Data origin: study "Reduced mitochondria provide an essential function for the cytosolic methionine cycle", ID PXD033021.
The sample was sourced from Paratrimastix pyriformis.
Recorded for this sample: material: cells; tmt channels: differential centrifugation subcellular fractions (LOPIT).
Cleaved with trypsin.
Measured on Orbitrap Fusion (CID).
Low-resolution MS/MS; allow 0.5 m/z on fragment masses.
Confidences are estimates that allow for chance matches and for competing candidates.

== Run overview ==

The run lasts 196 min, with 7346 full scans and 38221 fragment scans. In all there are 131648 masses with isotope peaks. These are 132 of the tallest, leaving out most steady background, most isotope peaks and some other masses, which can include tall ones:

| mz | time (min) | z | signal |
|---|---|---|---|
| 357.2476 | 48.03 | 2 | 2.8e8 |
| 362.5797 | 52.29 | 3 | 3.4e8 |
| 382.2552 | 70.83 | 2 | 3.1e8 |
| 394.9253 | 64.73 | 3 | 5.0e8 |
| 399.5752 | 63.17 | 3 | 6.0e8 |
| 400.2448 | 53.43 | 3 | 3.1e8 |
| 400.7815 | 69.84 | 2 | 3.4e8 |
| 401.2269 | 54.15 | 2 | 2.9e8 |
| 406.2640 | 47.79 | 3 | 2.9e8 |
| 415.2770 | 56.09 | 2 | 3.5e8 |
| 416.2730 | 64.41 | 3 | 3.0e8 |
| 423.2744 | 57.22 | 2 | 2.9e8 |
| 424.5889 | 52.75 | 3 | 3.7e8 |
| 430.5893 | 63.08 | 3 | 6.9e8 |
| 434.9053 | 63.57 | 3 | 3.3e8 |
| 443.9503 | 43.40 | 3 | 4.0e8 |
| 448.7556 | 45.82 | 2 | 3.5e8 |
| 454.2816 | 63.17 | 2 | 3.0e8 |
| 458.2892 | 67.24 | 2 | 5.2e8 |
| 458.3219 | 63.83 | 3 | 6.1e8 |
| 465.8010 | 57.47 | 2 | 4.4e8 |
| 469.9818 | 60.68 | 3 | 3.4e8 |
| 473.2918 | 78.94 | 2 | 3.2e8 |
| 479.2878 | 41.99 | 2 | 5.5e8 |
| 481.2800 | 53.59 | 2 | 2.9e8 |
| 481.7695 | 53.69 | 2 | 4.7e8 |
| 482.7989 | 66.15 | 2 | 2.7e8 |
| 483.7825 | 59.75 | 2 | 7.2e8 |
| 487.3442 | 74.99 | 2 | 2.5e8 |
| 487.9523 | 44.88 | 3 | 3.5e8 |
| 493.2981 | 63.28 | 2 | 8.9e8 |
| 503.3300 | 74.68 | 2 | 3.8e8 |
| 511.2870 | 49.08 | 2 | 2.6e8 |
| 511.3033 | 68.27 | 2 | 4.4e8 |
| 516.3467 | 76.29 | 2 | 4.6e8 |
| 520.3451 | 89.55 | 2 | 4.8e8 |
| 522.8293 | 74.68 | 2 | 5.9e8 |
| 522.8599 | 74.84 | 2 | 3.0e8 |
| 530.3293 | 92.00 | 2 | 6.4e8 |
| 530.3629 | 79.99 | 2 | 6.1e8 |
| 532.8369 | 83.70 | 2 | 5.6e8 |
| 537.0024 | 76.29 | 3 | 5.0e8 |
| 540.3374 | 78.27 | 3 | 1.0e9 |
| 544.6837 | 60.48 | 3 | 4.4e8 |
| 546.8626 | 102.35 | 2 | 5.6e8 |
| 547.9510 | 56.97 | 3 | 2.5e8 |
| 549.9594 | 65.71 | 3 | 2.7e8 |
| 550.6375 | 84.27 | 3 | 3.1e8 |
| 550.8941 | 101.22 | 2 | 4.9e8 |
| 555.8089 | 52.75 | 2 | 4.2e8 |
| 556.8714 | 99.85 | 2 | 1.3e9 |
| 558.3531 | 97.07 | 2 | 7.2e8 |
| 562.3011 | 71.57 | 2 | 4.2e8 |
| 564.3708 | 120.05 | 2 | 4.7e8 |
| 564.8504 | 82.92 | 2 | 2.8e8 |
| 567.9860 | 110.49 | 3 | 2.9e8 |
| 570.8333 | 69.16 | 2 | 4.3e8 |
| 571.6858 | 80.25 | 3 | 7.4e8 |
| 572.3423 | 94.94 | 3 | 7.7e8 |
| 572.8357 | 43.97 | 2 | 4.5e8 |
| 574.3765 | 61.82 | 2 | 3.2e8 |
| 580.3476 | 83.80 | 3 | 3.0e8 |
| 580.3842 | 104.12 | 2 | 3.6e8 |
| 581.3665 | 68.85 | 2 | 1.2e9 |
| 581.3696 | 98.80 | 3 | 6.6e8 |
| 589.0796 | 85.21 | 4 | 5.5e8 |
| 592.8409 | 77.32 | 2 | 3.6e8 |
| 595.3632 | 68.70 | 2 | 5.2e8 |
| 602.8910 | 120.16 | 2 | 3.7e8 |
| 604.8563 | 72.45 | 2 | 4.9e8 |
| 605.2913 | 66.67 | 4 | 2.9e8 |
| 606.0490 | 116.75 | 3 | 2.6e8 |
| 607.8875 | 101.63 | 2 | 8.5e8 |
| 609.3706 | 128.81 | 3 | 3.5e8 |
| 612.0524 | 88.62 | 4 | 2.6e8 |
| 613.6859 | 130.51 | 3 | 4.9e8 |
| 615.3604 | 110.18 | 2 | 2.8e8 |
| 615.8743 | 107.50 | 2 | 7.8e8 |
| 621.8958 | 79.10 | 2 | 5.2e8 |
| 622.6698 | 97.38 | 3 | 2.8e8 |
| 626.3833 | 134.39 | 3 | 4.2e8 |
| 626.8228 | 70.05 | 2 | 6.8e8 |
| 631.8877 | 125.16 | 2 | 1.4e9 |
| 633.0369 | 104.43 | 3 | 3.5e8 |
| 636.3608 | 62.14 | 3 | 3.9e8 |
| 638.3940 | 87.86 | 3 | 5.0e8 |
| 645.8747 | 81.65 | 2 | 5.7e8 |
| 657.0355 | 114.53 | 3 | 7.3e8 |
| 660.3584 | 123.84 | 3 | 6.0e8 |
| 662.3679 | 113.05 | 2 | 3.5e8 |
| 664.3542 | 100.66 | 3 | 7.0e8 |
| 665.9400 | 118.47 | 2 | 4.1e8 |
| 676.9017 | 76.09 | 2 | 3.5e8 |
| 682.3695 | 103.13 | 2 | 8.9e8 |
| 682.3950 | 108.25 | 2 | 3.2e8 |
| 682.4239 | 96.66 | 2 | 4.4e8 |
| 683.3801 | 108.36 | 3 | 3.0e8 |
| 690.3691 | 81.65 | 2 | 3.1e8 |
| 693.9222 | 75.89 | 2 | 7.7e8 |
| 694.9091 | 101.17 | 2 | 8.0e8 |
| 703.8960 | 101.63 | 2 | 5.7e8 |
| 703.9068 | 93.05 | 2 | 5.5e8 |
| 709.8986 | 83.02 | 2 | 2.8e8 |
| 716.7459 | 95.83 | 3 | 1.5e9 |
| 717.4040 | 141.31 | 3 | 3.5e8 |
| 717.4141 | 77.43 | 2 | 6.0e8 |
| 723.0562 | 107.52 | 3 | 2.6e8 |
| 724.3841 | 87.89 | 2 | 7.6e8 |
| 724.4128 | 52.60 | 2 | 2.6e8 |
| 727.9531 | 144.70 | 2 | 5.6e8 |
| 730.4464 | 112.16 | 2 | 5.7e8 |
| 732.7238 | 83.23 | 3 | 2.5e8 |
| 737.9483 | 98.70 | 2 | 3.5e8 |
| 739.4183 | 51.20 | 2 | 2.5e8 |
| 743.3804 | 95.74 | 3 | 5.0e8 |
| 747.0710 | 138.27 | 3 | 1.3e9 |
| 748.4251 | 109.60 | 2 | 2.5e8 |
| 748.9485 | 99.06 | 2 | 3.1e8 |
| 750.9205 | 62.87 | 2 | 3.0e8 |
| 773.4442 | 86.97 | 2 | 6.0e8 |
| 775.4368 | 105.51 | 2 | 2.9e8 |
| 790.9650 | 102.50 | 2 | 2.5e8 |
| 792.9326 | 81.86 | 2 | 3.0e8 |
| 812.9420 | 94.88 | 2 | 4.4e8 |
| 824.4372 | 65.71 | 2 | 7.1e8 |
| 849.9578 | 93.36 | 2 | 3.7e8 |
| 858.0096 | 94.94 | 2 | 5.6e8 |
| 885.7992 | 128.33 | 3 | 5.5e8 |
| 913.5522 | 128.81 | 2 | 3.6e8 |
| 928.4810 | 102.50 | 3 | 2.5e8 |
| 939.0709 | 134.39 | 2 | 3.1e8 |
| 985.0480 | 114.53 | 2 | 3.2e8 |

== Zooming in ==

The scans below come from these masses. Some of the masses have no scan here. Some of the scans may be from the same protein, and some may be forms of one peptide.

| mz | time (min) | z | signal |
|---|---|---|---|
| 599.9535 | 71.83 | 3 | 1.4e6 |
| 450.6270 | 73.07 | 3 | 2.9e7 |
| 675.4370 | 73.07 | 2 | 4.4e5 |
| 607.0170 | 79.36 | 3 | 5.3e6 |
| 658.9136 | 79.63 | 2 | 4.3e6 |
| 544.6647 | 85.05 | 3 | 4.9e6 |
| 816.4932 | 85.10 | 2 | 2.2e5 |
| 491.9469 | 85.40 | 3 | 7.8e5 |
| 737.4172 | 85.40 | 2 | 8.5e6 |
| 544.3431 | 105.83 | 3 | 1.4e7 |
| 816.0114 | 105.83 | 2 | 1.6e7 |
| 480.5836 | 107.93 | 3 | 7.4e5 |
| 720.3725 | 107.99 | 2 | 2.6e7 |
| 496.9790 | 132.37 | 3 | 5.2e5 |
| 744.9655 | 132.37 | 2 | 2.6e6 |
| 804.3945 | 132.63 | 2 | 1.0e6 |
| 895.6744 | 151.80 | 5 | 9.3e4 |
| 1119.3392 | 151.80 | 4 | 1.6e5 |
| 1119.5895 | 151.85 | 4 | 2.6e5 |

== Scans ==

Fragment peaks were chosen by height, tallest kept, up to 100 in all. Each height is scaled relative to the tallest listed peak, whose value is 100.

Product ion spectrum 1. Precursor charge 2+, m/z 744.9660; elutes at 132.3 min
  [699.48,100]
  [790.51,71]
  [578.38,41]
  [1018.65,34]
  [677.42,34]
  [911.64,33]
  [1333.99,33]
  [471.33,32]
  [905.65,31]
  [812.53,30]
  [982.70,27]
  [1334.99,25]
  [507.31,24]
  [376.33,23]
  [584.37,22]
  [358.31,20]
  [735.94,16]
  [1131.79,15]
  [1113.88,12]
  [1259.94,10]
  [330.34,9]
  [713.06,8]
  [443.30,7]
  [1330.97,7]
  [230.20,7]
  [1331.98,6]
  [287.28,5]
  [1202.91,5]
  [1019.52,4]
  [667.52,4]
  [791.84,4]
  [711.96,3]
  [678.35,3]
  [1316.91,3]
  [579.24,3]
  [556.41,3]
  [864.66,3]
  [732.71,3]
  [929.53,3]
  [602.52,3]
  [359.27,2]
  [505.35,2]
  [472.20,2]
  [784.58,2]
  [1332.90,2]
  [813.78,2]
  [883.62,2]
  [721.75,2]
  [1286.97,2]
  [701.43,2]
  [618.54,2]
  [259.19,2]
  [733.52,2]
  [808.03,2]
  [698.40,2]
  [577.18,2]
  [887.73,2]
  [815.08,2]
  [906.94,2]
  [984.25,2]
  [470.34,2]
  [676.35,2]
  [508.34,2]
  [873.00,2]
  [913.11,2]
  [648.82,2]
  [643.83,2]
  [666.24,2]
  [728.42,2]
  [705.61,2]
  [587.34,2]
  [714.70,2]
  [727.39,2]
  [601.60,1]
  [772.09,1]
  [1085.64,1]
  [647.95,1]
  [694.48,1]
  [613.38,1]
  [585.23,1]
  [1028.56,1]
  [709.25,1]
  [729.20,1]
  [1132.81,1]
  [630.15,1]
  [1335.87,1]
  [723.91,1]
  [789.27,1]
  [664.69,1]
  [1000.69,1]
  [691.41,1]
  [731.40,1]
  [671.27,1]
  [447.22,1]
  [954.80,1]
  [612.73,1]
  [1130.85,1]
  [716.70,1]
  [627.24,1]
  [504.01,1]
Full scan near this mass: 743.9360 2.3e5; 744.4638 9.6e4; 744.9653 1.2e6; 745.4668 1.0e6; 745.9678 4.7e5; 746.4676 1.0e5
Interpretation: [TMT6plex]-QPLMITSIK[TMT6plex]
Confidence: 0.90
Source protein: Narbonolide/10-deoxymethynolide synthase PikA1 (PAPYR_8948, A0ABQ8U9J5)
Ions assigned: {"330.34": "a1", "358.31": "b1", "376.33": "y1", "471.33": "y2-H2O", "472.20": "y2-H2O 13C", "677.42": "y4", "678.35": "y4 13C", "699.48": "b4", "735.94": "p-H2O^2+", "784.58": "a5", "790.51": "y5", "812.53": "b5", "982.70": "b7-H2O", "1113.88": "b8 or y8-H2O", "1131.79": "y8", "1132.81": "y8 13C"}

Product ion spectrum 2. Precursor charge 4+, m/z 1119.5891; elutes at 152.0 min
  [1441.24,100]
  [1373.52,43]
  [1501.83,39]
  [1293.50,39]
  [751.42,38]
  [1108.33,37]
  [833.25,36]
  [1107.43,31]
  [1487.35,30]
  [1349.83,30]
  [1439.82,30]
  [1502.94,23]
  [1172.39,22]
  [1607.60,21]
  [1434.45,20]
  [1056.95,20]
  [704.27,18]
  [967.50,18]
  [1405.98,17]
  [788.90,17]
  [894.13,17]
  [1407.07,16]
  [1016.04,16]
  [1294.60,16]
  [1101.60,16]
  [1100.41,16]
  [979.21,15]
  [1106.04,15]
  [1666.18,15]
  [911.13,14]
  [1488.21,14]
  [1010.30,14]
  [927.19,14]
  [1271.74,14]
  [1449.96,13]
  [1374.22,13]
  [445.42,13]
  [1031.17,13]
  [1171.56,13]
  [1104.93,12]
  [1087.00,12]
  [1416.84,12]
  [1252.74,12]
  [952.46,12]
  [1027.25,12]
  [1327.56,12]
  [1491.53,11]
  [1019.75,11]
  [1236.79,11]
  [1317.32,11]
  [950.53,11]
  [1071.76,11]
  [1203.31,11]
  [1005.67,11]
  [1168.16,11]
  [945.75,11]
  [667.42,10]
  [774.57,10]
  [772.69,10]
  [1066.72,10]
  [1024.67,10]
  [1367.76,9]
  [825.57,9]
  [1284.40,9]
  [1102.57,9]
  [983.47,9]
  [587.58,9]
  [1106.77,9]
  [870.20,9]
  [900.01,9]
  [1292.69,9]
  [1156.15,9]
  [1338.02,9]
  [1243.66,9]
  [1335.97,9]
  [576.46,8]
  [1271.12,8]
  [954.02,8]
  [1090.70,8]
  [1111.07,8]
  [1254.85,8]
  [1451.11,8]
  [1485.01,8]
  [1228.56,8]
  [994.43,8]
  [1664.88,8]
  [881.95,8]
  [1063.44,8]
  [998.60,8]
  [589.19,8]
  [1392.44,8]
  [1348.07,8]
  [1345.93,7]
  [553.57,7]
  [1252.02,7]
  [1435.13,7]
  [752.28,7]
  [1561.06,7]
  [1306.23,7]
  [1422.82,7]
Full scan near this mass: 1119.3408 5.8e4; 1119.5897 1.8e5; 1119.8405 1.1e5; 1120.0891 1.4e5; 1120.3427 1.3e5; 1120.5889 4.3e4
Interpretation: [TMT6plex]-QSMQQC[Carbamidomethyl]DSLLRPLLGGQSLLELIYPAPTANREEC[Carbamidomethyl]K[TMT6plex] via the M+1 peak
Confidence: 0.90
Source protein: Narbonolide/10-deoxymethynolide synthase PikA1 (PAPYR_8948, A0ABQ8U9J5)
Ions assigned: {"576.46": "b3", "667.42": "y9^2+", "704.27": "b4", "751.42": "y11^2+", "788.90": "b11^2+", "833.25": "y12^2+", "894.13": "b13^2+", "950.53": "y5", "979.21": "b15^2+", "1071.76": "b17^2+", "1107.43": "b7", "1171.56": "b19^2+", "1292.69": "b21^2+", "1373.52": "y34^3+", "1392.44": "y23-H2O^2+", "1405.98": "b23^2+", "1449.96": "y24^2+", "1487.35": "b24^2+", "1501.83": "y11", "1502.94": "y11 13C", "1664.88": "y12"}

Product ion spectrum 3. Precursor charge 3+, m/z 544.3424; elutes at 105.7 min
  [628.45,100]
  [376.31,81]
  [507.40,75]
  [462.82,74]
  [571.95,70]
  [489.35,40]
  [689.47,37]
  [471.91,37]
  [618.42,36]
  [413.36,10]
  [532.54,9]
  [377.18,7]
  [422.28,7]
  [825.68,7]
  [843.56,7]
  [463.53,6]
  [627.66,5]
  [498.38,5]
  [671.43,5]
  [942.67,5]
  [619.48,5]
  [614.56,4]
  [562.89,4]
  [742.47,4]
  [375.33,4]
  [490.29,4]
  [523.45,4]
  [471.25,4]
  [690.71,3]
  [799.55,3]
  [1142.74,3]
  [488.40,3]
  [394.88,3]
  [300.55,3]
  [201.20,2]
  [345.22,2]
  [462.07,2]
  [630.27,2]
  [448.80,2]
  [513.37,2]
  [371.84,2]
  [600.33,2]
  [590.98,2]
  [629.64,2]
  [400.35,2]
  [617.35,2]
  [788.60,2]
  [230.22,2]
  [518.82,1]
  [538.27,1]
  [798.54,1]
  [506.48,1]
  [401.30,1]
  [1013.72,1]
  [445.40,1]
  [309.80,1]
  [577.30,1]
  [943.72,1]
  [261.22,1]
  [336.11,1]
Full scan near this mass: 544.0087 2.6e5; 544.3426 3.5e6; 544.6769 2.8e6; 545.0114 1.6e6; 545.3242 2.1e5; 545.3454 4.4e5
Interpretation: [TMT6plex]-VALTGATVAEIK[TMT6plex]
Confidence: 0.99
Source protein: Narbonolide/10-deoxymethynolide synthase PikA1 (PAPYR_8948, A0ABQ8U9J5)
Ions assigned: {"345.22": "y4^2+", "376.31": "y1", "377.18": "y1 13C", "394.88": "y5^2+", "413.36": "b7-H2O^2+", "422.28": "b7^2+", "462.82": "b8-H2O^2+", "471.91": "b8^2+", "489.35": "y2", "490.29": "y2 13C", "498.38": "b9-H2O^2+", "507.40": "b9^2+", "562.89": "b10-H2O^2+", "571.95": "b10^2+", "614.56": "b4", "618.42": "y3", "628.45": "b11^2+", "689.47": "y4", "742.47": "b6", "843.56": "b7", "942.67": "b8", "943.72": "b8 13C", "1142.74": "b10"}

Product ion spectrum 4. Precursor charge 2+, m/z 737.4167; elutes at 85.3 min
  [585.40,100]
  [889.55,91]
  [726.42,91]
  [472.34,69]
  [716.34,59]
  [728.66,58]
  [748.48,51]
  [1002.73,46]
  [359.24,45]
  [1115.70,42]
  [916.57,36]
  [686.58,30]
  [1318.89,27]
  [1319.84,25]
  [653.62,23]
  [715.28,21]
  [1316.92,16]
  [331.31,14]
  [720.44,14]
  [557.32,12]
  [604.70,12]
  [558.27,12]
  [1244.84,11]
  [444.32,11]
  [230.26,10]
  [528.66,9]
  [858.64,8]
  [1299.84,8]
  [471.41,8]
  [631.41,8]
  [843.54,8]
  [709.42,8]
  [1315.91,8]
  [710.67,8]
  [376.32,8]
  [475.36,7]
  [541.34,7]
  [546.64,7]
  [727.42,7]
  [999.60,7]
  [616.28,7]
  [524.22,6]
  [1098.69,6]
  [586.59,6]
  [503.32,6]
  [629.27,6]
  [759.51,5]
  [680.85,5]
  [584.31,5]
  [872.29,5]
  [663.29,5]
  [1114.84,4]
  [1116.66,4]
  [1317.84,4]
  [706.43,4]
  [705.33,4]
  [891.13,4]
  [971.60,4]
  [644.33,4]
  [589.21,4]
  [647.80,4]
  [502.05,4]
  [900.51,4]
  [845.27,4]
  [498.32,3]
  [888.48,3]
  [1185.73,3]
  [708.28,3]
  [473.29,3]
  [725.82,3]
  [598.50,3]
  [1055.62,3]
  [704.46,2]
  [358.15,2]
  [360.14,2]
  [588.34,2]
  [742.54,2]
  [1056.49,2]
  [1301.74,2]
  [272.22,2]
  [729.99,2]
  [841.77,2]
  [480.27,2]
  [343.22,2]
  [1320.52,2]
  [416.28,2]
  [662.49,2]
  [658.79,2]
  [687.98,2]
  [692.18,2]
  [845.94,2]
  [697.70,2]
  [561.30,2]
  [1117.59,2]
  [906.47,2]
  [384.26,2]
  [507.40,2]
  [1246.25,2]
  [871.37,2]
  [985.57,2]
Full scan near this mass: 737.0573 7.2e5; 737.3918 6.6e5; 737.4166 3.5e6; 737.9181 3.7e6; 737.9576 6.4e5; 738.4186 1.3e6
Interpretation: [TMT6plex]-ELIYPAPTANR
Confidence: 0.99
Source protein: Narbonolide/10-deoxymethynolide synthase PikA1 (PAPYR_8948, A0ABQ8U9J5)
Ions assigned: {"272.22": "y2-NH3", "331.31": "a1", "359.24": "b1", "444.32": "a2", "472.34": "b2", "473.29": "b2 13C", "541.34": "y5-NH3", "557.32": "a3", "585.40": "b3", "586.59": "b3 13C", "629.27": "y6", "709.42": "y7-NH3", "720.44": "a4", "726.42": "y7", "727.42": "y7 13C", "728.66": "p-H2O^2+", "748.48": "b4", "889.55": "y8", "916.57": "b6", "1002.73": "y9", "1098.69": "y10-NH3", "1115.70": "y10", "1116.66": "y10 13C", "1185.73": "b9", "1299.84": "b10"}

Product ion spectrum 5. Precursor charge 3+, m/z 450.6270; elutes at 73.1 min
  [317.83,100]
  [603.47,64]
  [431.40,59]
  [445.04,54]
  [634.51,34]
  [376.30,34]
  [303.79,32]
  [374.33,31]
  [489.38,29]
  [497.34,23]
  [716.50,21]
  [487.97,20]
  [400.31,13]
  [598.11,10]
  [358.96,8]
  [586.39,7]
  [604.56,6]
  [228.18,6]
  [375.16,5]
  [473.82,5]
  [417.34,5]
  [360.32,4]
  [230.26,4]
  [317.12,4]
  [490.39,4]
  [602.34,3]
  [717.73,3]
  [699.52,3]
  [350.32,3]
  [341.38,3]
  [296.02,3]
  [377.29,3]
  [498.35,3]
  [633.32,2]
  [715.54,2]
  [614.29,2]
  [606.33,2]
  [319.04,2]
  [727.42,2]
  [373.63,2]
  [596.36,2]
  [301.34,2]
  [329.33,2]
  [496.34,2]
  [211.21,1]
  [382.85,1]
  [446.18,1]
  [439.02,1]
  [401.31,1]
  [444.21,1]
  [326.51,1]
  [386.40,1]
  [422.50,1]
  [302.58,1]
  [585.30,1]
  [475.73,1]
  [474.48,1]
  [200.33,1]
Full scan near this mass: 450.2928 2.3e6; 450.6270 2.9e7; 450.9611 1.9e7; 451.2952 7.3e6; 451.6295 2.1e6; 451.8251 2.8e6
Interpretation: [TMT6plex]-VAPHLNLK[TMT6plex]
Confidence: 0.99
Source protein: Narbonolide/10-deoxymethynolide synthase PikA1 (PAPYR_8948, A0ABQ8U9J5)
Ions assigned: {"317.83": "b4^2+", "358.96": "y4^2+", "374.33": "b5^2+", "376.30": "y1", "377.29": "y1 13C", "400.31": "b2", "401.31": "b2 13C", "431.40": "b6^2+", "445.04": "p-H2O^3+", "487.97": "b7^2+", "489.38": "y2", "490.39": "y2 13C", "497.34": "b3", "498.35": "b3 13C", "586.39": "y3-NH3", "603.47": "y3", "604.56": "y3 13C", "634.51": "b4", "699.52": "y4-NH3", "716.50": "y4"}

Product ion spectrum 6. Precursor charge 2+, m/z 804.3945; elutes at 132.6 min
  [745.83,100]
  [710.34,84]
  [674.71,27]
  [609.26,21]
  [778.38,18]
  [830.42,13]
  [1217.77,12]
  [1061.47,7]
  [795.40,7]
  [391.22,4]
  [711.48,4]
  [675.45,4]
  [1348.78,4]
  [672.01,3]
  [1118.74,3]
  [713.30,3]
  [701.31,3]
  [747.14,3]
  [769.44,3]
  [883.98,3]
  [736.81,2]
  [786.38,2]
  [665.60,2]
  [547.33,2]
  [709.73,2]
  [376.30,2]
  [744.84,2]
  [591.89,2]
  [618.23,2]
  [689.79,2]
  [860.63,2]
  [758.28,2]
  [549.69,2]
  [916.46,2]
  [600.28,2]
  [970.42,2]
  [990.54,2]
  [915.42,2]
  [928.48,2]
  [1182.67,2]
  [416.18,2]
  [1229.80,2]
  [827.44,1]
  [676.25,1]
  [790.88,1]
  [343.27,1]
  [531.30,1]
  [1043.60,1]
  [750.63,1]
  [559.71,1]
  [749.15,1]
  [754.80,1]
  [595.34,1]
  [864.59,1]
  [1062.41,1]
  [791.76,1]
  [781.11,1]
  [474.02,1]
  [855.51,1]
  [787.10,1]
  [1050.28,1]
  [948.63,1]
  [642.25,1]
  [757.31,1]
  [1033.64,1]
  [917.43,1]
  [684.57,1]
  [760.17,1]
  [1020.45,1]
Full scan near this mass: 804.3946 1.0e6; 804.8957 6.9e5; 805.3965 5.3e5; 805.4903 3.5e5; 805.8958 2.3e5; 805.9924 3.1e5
Interpretation: [TMT6plex]-LMGSC[Carbamidomethyl]PGEGVMAAV
Confidence: 0.99
Source protein: Narbonolide/10-deoxymethynolide synthase PikA1 (PAPYR_8948, A0ABQ8U9J5)
Ions assigned: {"391.22": "y4", "547.33": "y6", "778.38": "b5", "795.40": "p-H2O^2+", "830.42": "y9", "1061.47": "b8", "1062.41": "b8 13C", "1217.77": "b10", "1348.78": "b11"}

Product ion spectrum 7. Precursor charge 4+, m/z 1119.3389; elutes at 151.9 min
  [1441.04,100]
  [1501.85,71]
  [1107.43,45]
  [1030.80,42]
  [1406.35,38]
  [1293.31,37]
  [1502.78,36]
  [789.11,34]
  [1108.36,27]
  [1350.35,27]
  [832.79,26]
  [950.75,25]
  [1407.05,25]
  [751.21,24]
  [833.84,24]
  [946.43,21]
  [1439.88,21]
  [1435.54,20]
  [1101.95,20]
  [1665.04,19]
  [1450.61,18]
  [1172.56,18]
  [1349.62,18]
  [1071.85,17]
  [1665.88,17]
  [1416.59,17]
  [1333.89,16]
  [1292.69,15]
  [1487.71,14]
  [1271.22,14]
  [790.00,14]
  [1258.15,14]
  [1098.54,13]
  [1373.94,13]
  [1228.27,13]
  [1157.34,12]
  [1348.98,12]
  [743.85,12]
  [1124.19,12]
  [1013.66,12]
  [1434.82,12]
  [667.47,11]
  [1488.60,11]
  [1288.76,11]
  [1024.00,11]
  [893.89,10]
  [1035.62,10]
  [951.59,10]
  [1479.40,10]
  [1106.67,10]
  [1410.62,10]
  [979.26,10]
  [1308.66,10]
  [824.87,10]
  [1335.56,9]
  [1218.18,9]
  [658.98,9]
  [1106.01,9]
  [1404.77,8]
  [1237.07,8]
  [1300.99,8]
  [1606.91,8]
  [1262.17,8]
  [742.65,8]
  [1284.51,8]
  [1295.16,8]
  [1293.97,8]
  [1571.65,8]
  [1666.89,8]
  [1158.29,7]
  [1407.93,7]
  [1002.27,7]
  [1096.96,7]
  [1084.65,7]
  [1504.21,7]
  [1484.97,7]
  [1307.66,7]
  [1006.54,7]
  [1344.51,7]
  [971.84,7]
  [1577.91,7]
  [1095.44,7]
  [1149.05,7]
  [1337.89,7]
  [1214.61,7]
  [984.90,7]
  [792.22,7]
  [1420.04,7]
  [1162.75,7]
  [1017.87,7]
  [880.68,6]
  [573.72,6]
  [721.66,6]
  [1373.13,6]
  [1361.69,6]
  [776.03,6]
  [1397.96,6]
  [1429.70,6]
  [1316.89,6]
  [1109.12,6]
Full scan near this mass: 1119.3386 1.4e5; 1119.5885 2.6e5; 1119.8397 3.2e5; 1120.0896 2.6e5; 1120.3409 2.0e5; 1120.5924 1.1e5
Interpretation: [TMT6plex]-QSMQQC[Carbamidomethyl]DSLLRPLLGGQSLLELIYPAPTANREEC[Carbamidomethyl]K[TMT6plex]
Confidence: 0.99
Source protein: Narbonolide/10-deoxymethynolide synthase PikA1 (PAPYR_8948, A0ABQ8U9J5)
Ions assigned: {"667.47": "y9^2+", "789.11": "b11^2+", "832.79": "b5", "946.43": "y14^2+", "950.75": "y5", "951.59": "y5 13C", "979.26": "b15^2+", "1071.85": "b17^2+", "1107.43": "b7", "1108.36": "b7 13C", "1162.75": "b19-H2O^2+", "1258.15": "y31^3+", "1307.66": "b9", "1316.89": "y9-NH3", "1333.89": "y9", "1349.62": "b22^2+", "1404.77": "y10", "1441.04": "y24-H2O^2+", "1484.97": "y11-NH3", "1487.71": "b24^2+", "1501.85": "y11", "1502.78": "y11 13C", "1571.65": "b26^2+", "1665.04": "y12", "1665.88": "y12 13C"}

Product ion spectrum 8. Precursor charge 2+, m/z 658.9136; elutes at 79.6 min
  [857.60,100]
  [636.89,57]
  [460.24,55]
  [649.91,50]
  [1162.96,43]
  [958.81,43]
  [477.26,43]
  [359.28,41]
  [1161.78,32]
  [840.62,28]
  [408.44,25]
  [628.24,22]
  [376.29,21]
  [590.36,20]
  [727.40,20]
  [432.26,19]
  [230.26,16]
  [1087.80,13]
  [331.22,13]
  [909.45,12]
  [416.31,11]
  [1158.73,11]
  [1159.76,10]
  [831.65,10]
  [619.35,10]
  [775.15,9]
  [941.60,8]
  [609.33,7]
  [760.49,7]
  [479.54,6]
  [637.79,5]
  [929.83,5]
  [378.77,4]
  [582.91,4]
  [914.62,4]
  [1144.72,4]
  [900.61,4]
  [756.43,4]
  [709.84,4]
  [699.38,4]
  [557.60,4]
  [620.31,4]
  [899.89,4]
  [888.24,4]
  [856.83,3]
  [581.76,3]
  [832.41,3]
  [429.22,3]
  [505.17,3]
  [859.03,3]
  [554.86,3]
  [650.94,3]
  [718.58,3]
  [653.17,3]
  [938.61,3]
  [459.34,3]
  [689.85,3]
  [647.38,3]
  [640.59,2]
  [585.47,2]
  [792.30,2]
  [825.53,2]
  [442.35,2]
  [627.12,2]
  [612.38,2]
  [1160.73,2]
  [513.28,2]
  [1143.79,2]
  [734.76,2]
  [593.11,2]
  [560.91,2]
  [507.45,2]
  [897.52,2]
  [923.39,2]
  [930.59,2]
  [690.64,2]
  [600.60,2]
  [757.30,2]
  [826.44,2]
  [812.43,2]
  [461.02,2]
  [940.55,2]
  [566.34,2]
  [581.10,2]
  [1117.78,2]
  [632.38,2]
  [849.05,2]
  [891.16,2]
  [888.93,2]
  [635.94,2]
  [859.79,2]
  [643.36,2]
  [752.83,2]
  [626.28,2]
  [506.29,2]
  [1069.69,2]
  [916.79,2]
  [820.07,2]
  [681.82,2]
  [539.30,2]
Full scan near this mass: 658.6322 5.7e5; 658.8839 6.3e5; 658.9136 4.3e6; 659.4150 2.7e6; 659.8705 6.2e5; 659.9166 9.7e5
Interpretation: [TMT6plex]-ETPVALTK[TMT6plex]
Confidence: 0.99
Source protein: Narbonolide/10-deoxymethynolide synthase PikA1 (PAPYR_8948, A0ABQ8U9J5)
Ions assigned: {"331.22": "a1", "359.28": "b1", "376.29": "y1", "432.26": "a2", "442.35": "b2-H2O", "459.34": "y2-H2O", "460.24": "b2", "477.26": "y2", "590.36": "y3", "649.91": "p-H2O^2+", "727.40": "b5", "760.49": "y5", "840.62": "b6 or y6-NH3", "857.60": "y6", "940.55": "y7-H2O", "941.60": "b7", "958.81": "y7"}

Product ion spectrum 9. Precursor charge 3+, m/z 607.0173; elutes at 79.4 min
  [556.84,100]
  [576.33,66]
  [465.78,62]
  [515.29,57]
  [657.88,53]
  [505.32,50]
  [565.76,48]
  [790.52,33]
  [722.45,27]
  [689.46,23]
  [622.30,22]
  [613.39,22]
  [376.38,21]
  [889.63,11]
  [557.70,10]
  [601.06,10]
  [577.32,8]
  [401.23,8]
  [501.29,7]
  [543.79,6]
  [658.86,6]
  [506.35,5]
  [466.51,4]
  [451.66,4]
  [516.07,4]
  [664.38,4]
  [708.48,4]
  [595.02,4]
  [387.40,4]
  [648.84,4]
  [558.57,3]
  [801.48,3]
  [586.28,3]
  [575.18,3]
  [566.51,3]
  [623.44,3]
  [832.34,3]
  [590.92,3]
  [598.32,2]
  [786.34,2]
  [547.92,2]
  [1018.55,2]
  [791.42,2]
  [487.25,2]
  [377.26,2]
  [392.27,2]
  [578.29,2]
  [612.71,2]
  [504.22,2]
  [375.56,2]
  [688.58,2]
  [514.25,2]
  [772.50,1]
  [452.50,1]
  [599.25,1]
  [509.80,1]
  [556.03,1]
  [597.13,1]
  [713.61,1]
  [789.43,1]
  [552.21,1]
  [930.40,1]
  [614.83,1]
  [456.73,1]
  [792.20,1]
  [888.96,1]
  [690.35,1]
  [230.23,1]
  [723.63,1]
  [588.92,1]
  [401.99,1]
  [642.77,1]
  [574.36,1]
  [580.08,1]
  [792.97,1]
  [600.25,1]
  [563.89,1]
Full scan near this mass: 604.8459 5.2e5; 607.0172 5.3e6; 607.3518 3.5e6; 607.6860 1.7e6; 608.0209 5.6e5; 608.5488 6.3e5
Interpretation: [TMT6plex]-YLASHEVTLAEK[TMT6plex]
Confidence: 0.99
Source protein: Narbonolide/10-deoxymethynolide synthase PikA1 (PAPYR_8948, A0ABQ8U9J5)
Ions assigned: {"376.38": "y1", "377.26": "y1 13C", "401.23": "b5^2+", "465.78": "b6^2+", "487.25": "y2-H2O", "505.32": "y2", "515.29": "b7^2+", "556.84": "b8-H2O^2+", "565.76": "b8^2+", "576.33": "y3", "601.06": "p-H2O^3+", "622.30": "b9^2+ or y9^2+", "664.38": "b4", "689.46": "y4", "690.35": "y4 13C", "722.45": "b11^2+", "790.52": "y5", "791.42": "y5 13C", "801.48": "b5", "889.63": "y6", "1018.55": "y7"}

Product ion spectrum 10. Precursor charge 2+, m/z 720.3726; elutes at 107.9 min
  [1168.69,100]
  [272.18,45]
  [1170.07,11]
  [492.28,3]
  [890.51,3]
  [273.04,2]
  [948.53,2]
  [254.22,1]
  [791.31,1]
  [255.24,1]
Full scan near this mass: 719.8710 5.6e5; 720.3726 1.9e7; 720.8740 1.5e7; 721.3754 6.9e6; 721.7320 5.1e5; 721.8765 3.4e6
Interpretation: [TMT6plex]-FDVEAVYDPR
Confidence: 0.90
Source protein: Narbonolide/10-deoxymethynolide synthase PikA1 (PAPYR_8948, A0ABQ8U9J5)
Ions assigned: {"254.22": "y2-H2O", "272.18": "y2", "492.28": "b2", "890.51": "b6", "948.53": "y8", "1168.69": "b8"}

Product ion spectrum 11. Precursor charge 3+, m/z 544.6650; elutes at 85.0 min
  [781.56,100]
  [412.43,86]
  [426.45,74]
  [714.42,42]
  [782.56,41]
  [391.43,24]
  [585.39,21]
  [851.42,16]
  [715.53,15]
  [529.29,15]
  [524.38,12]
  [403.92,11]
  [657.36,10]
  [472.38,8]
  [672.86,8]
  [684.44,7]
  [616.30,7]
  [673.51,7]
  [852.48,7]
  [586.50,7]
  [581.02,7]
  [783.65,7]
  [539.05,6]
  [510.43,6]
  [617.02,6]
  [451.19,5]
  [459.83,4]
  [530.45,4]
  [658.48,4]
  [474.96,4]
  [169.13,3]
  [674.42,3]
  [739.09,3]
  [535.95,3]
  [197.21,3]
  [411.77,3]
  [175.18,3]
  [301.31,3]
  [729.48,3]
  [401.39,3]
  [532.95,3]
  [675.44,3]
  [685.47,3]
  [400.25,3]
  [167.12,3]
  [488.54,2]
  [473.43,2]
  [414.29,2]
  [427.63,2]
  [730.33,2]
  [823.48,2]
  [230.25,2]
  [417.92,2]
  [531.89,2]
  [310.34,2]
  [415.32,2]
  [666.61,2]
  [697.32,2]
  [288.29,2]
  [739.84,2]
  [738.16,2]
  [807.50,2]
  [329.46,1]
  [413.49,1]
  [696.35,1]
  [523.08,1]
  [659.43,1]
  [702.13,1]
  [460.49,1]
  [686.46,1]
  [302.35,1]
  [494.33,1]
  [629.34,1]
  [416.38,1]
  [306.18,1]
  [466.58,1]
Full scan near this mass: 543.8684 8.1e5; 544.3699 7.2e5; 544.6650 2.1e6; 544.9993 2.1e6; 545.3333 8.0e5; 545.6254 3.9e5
Interpretation: [TMT6plex]-AVEQGHPVLALIR
Confidence: 0.99
Source protein: Narbonolide/10-deoxymethynolide synthase PikA1 (PAPYR_8948, A0ABQ8U9J5)
Ions assigned: {"175.18": "y1", "391.43": "y7^2+", "400.25": "b2", "401.39": "y3", "426.45": "b6^2+", "459.83": "y8^2+", "472.38": "y4", "473.43": "y4 13C", "524.38": "b8^2+", "529.29": "b3", "530.45": "b3 13C", "581.02": "b9^2+", "585.39": "y5", "586.50": "y5 13C", "616.30": "b10^2+", "657.36": "b4", "658.48": "b4 13C", "672.86": "b11^2+", "684.44": "y6", "685.47": "y6 13C", "714.42": "b5", "715.53": "b5 13C", "729.48": "b12^2+", "781.56": "y7", "782.56": "y7 13C", "851.42": "b6", "852.48": "b6 13C"}

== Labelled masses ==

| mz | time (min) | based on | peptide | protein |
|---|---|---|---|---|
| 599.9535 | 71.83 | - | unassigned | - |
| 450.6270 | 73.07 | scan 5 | [TMT6plex]-VAPHLNLK[TMT6plex] | Narbonolide/10-deoxymethynolide synthase PikA1 (A0ABQ8U9J5) |
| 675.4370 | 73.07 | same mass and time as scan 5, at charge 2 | [TMT6plex]-VAPHLNLK[TMT6plex] | Narbonolide/10-deoxymethynolide synthase PikA1 (A0ABQ8U9J5) |
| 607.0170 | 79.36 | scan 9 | [TMT6plex]-YLASHEVTLAEK[TMT6plex] | Narbonolide/10-deoxymethynolide synthase PikA1 (A0ABQ8U9J5) |
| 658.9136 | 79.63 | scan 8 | [TMT6plex]-ETPVALTK[TMT6plex] | Narbonolide/10-deoxymethynolide synthase PikA1 (A0ABQ8U9J5) |
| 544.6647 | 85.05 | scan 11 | [TMT6plex]-AVEQGHPVLALIR | Narbonolide/10-deoxymethynolide synthase PikA1 (A0ABQ8U9J5) |
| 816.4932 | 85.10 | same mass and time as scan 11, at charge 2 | [TMT6plex]-AVEQGHPVLALIR | Narbonolide/10-deoxymethynolide synthase PikA1 (A0ABQ8U9J5) |
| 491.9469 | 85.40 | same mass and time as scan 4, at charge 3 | [TMT6plex]-ELIYPAPTANR | Narbonolide/10-deoxymethynolide synthase PikA1 (A0ABQ8U9J5) |
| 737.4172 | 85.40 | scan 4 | [TMT6plex]-ELIYPAPTANR | Narbonolide/10-deoxymethynolide synthase PikA1 (A0ABQ8U9J5) |
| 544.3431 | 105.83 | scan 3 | [TMT6plex]-VALTGATVAEIK[TMT6plex] | Narbonolide/10-deoxymethynolide synthase PikA1 (A0ABQ8U9J5) |
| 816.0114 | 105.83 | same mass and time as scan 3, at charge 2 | [TMT6plex]-VALTGATVAEIK[TMT6plex] | Narbonolide/10-deoxymethynolide synthase PikA1 (A0ABQ8U9J5) |
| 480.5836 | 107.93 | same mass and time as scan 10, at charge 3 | [TMT6plex]-FDVEAVYDPR | Narbonolide/10-deoxymethynolide synthase PikA1 (A0ABQ8U9J5) |
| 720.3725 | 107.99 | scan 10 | [TMT6plex]-FDVEAVYDPR | Narbonolide/10-deoxymethynolide synthase PikA1 (A0ABQ8U9J5) |
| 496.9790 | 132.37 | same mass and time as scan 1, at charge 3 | [TMT6plex]-QPLMITSIK[TMT6plex] | Narbonolide/10-deoxymethynolide synthase PikA1 (A0ABQ8U9J5) |
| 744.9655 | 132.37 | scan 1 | [TMT6plex]-QPLMITSIK[TMT6plex] | Narbonolide/10-deoxymethynolide synthase PikA1 (A0ABQ8U9J5) |
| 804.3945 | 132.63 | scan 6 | [TMT6plex]-LMGSC[Carbamidomethyl]PGEGVMAAV | Narbonolide/10-deoxymethynolide synthase PikA1 (A0ABQ8U9J5) |
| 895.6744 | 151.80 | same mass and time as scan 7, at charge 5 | [TMT6plex]-QSMQQC[Carbamidomethyl]DSLLRPLLGGQSLLELIYPAPTANREEC[Carbamidomethyl]K[TMT6plex] | Narbonolide/10-deoxymethynolide synthase PikA1 (A0ABQ8U9J5) |
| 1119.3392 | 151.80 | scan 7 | [TMT6plex]-QSMQQC[Carbamidomethyl]DSLLRPLLGGQSLLELIYPAPTANREEC[Carbamidomethyl]K[TMT6plex] | Narbonolide/10-deoxymethynolide synthase PikA1 (A0ABQ8U9J5) |
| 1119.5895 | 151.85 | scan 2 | [TMT6plex]-QSMQQC[Carbamidomethyl]DSLLRPLLGGQSLLELIYPAPTANREEC[Carbamidomethyl]K[TMT6plex] via the M+1 peak | Narbonolide/10-deoxymethynolide synthase PikA1 (A0ABQ8U9J5) |

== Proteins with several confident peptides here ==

- Scans 1, 2, 3, 4, 5, 6, 7, 8, 9, 10 and 11: 10 peptides of Narbonolide/10-deoxymethynolide synthase PikA1 (PAPYR_8948, A0ABQ8U9J5). These scans cover residues 7959-7968, 8172-8184, 8259-8267, 8294-8301, 8353-8360, 8402-8413, 8436-8447, 8496-8530 and 8596-8609 of its 17079 residues.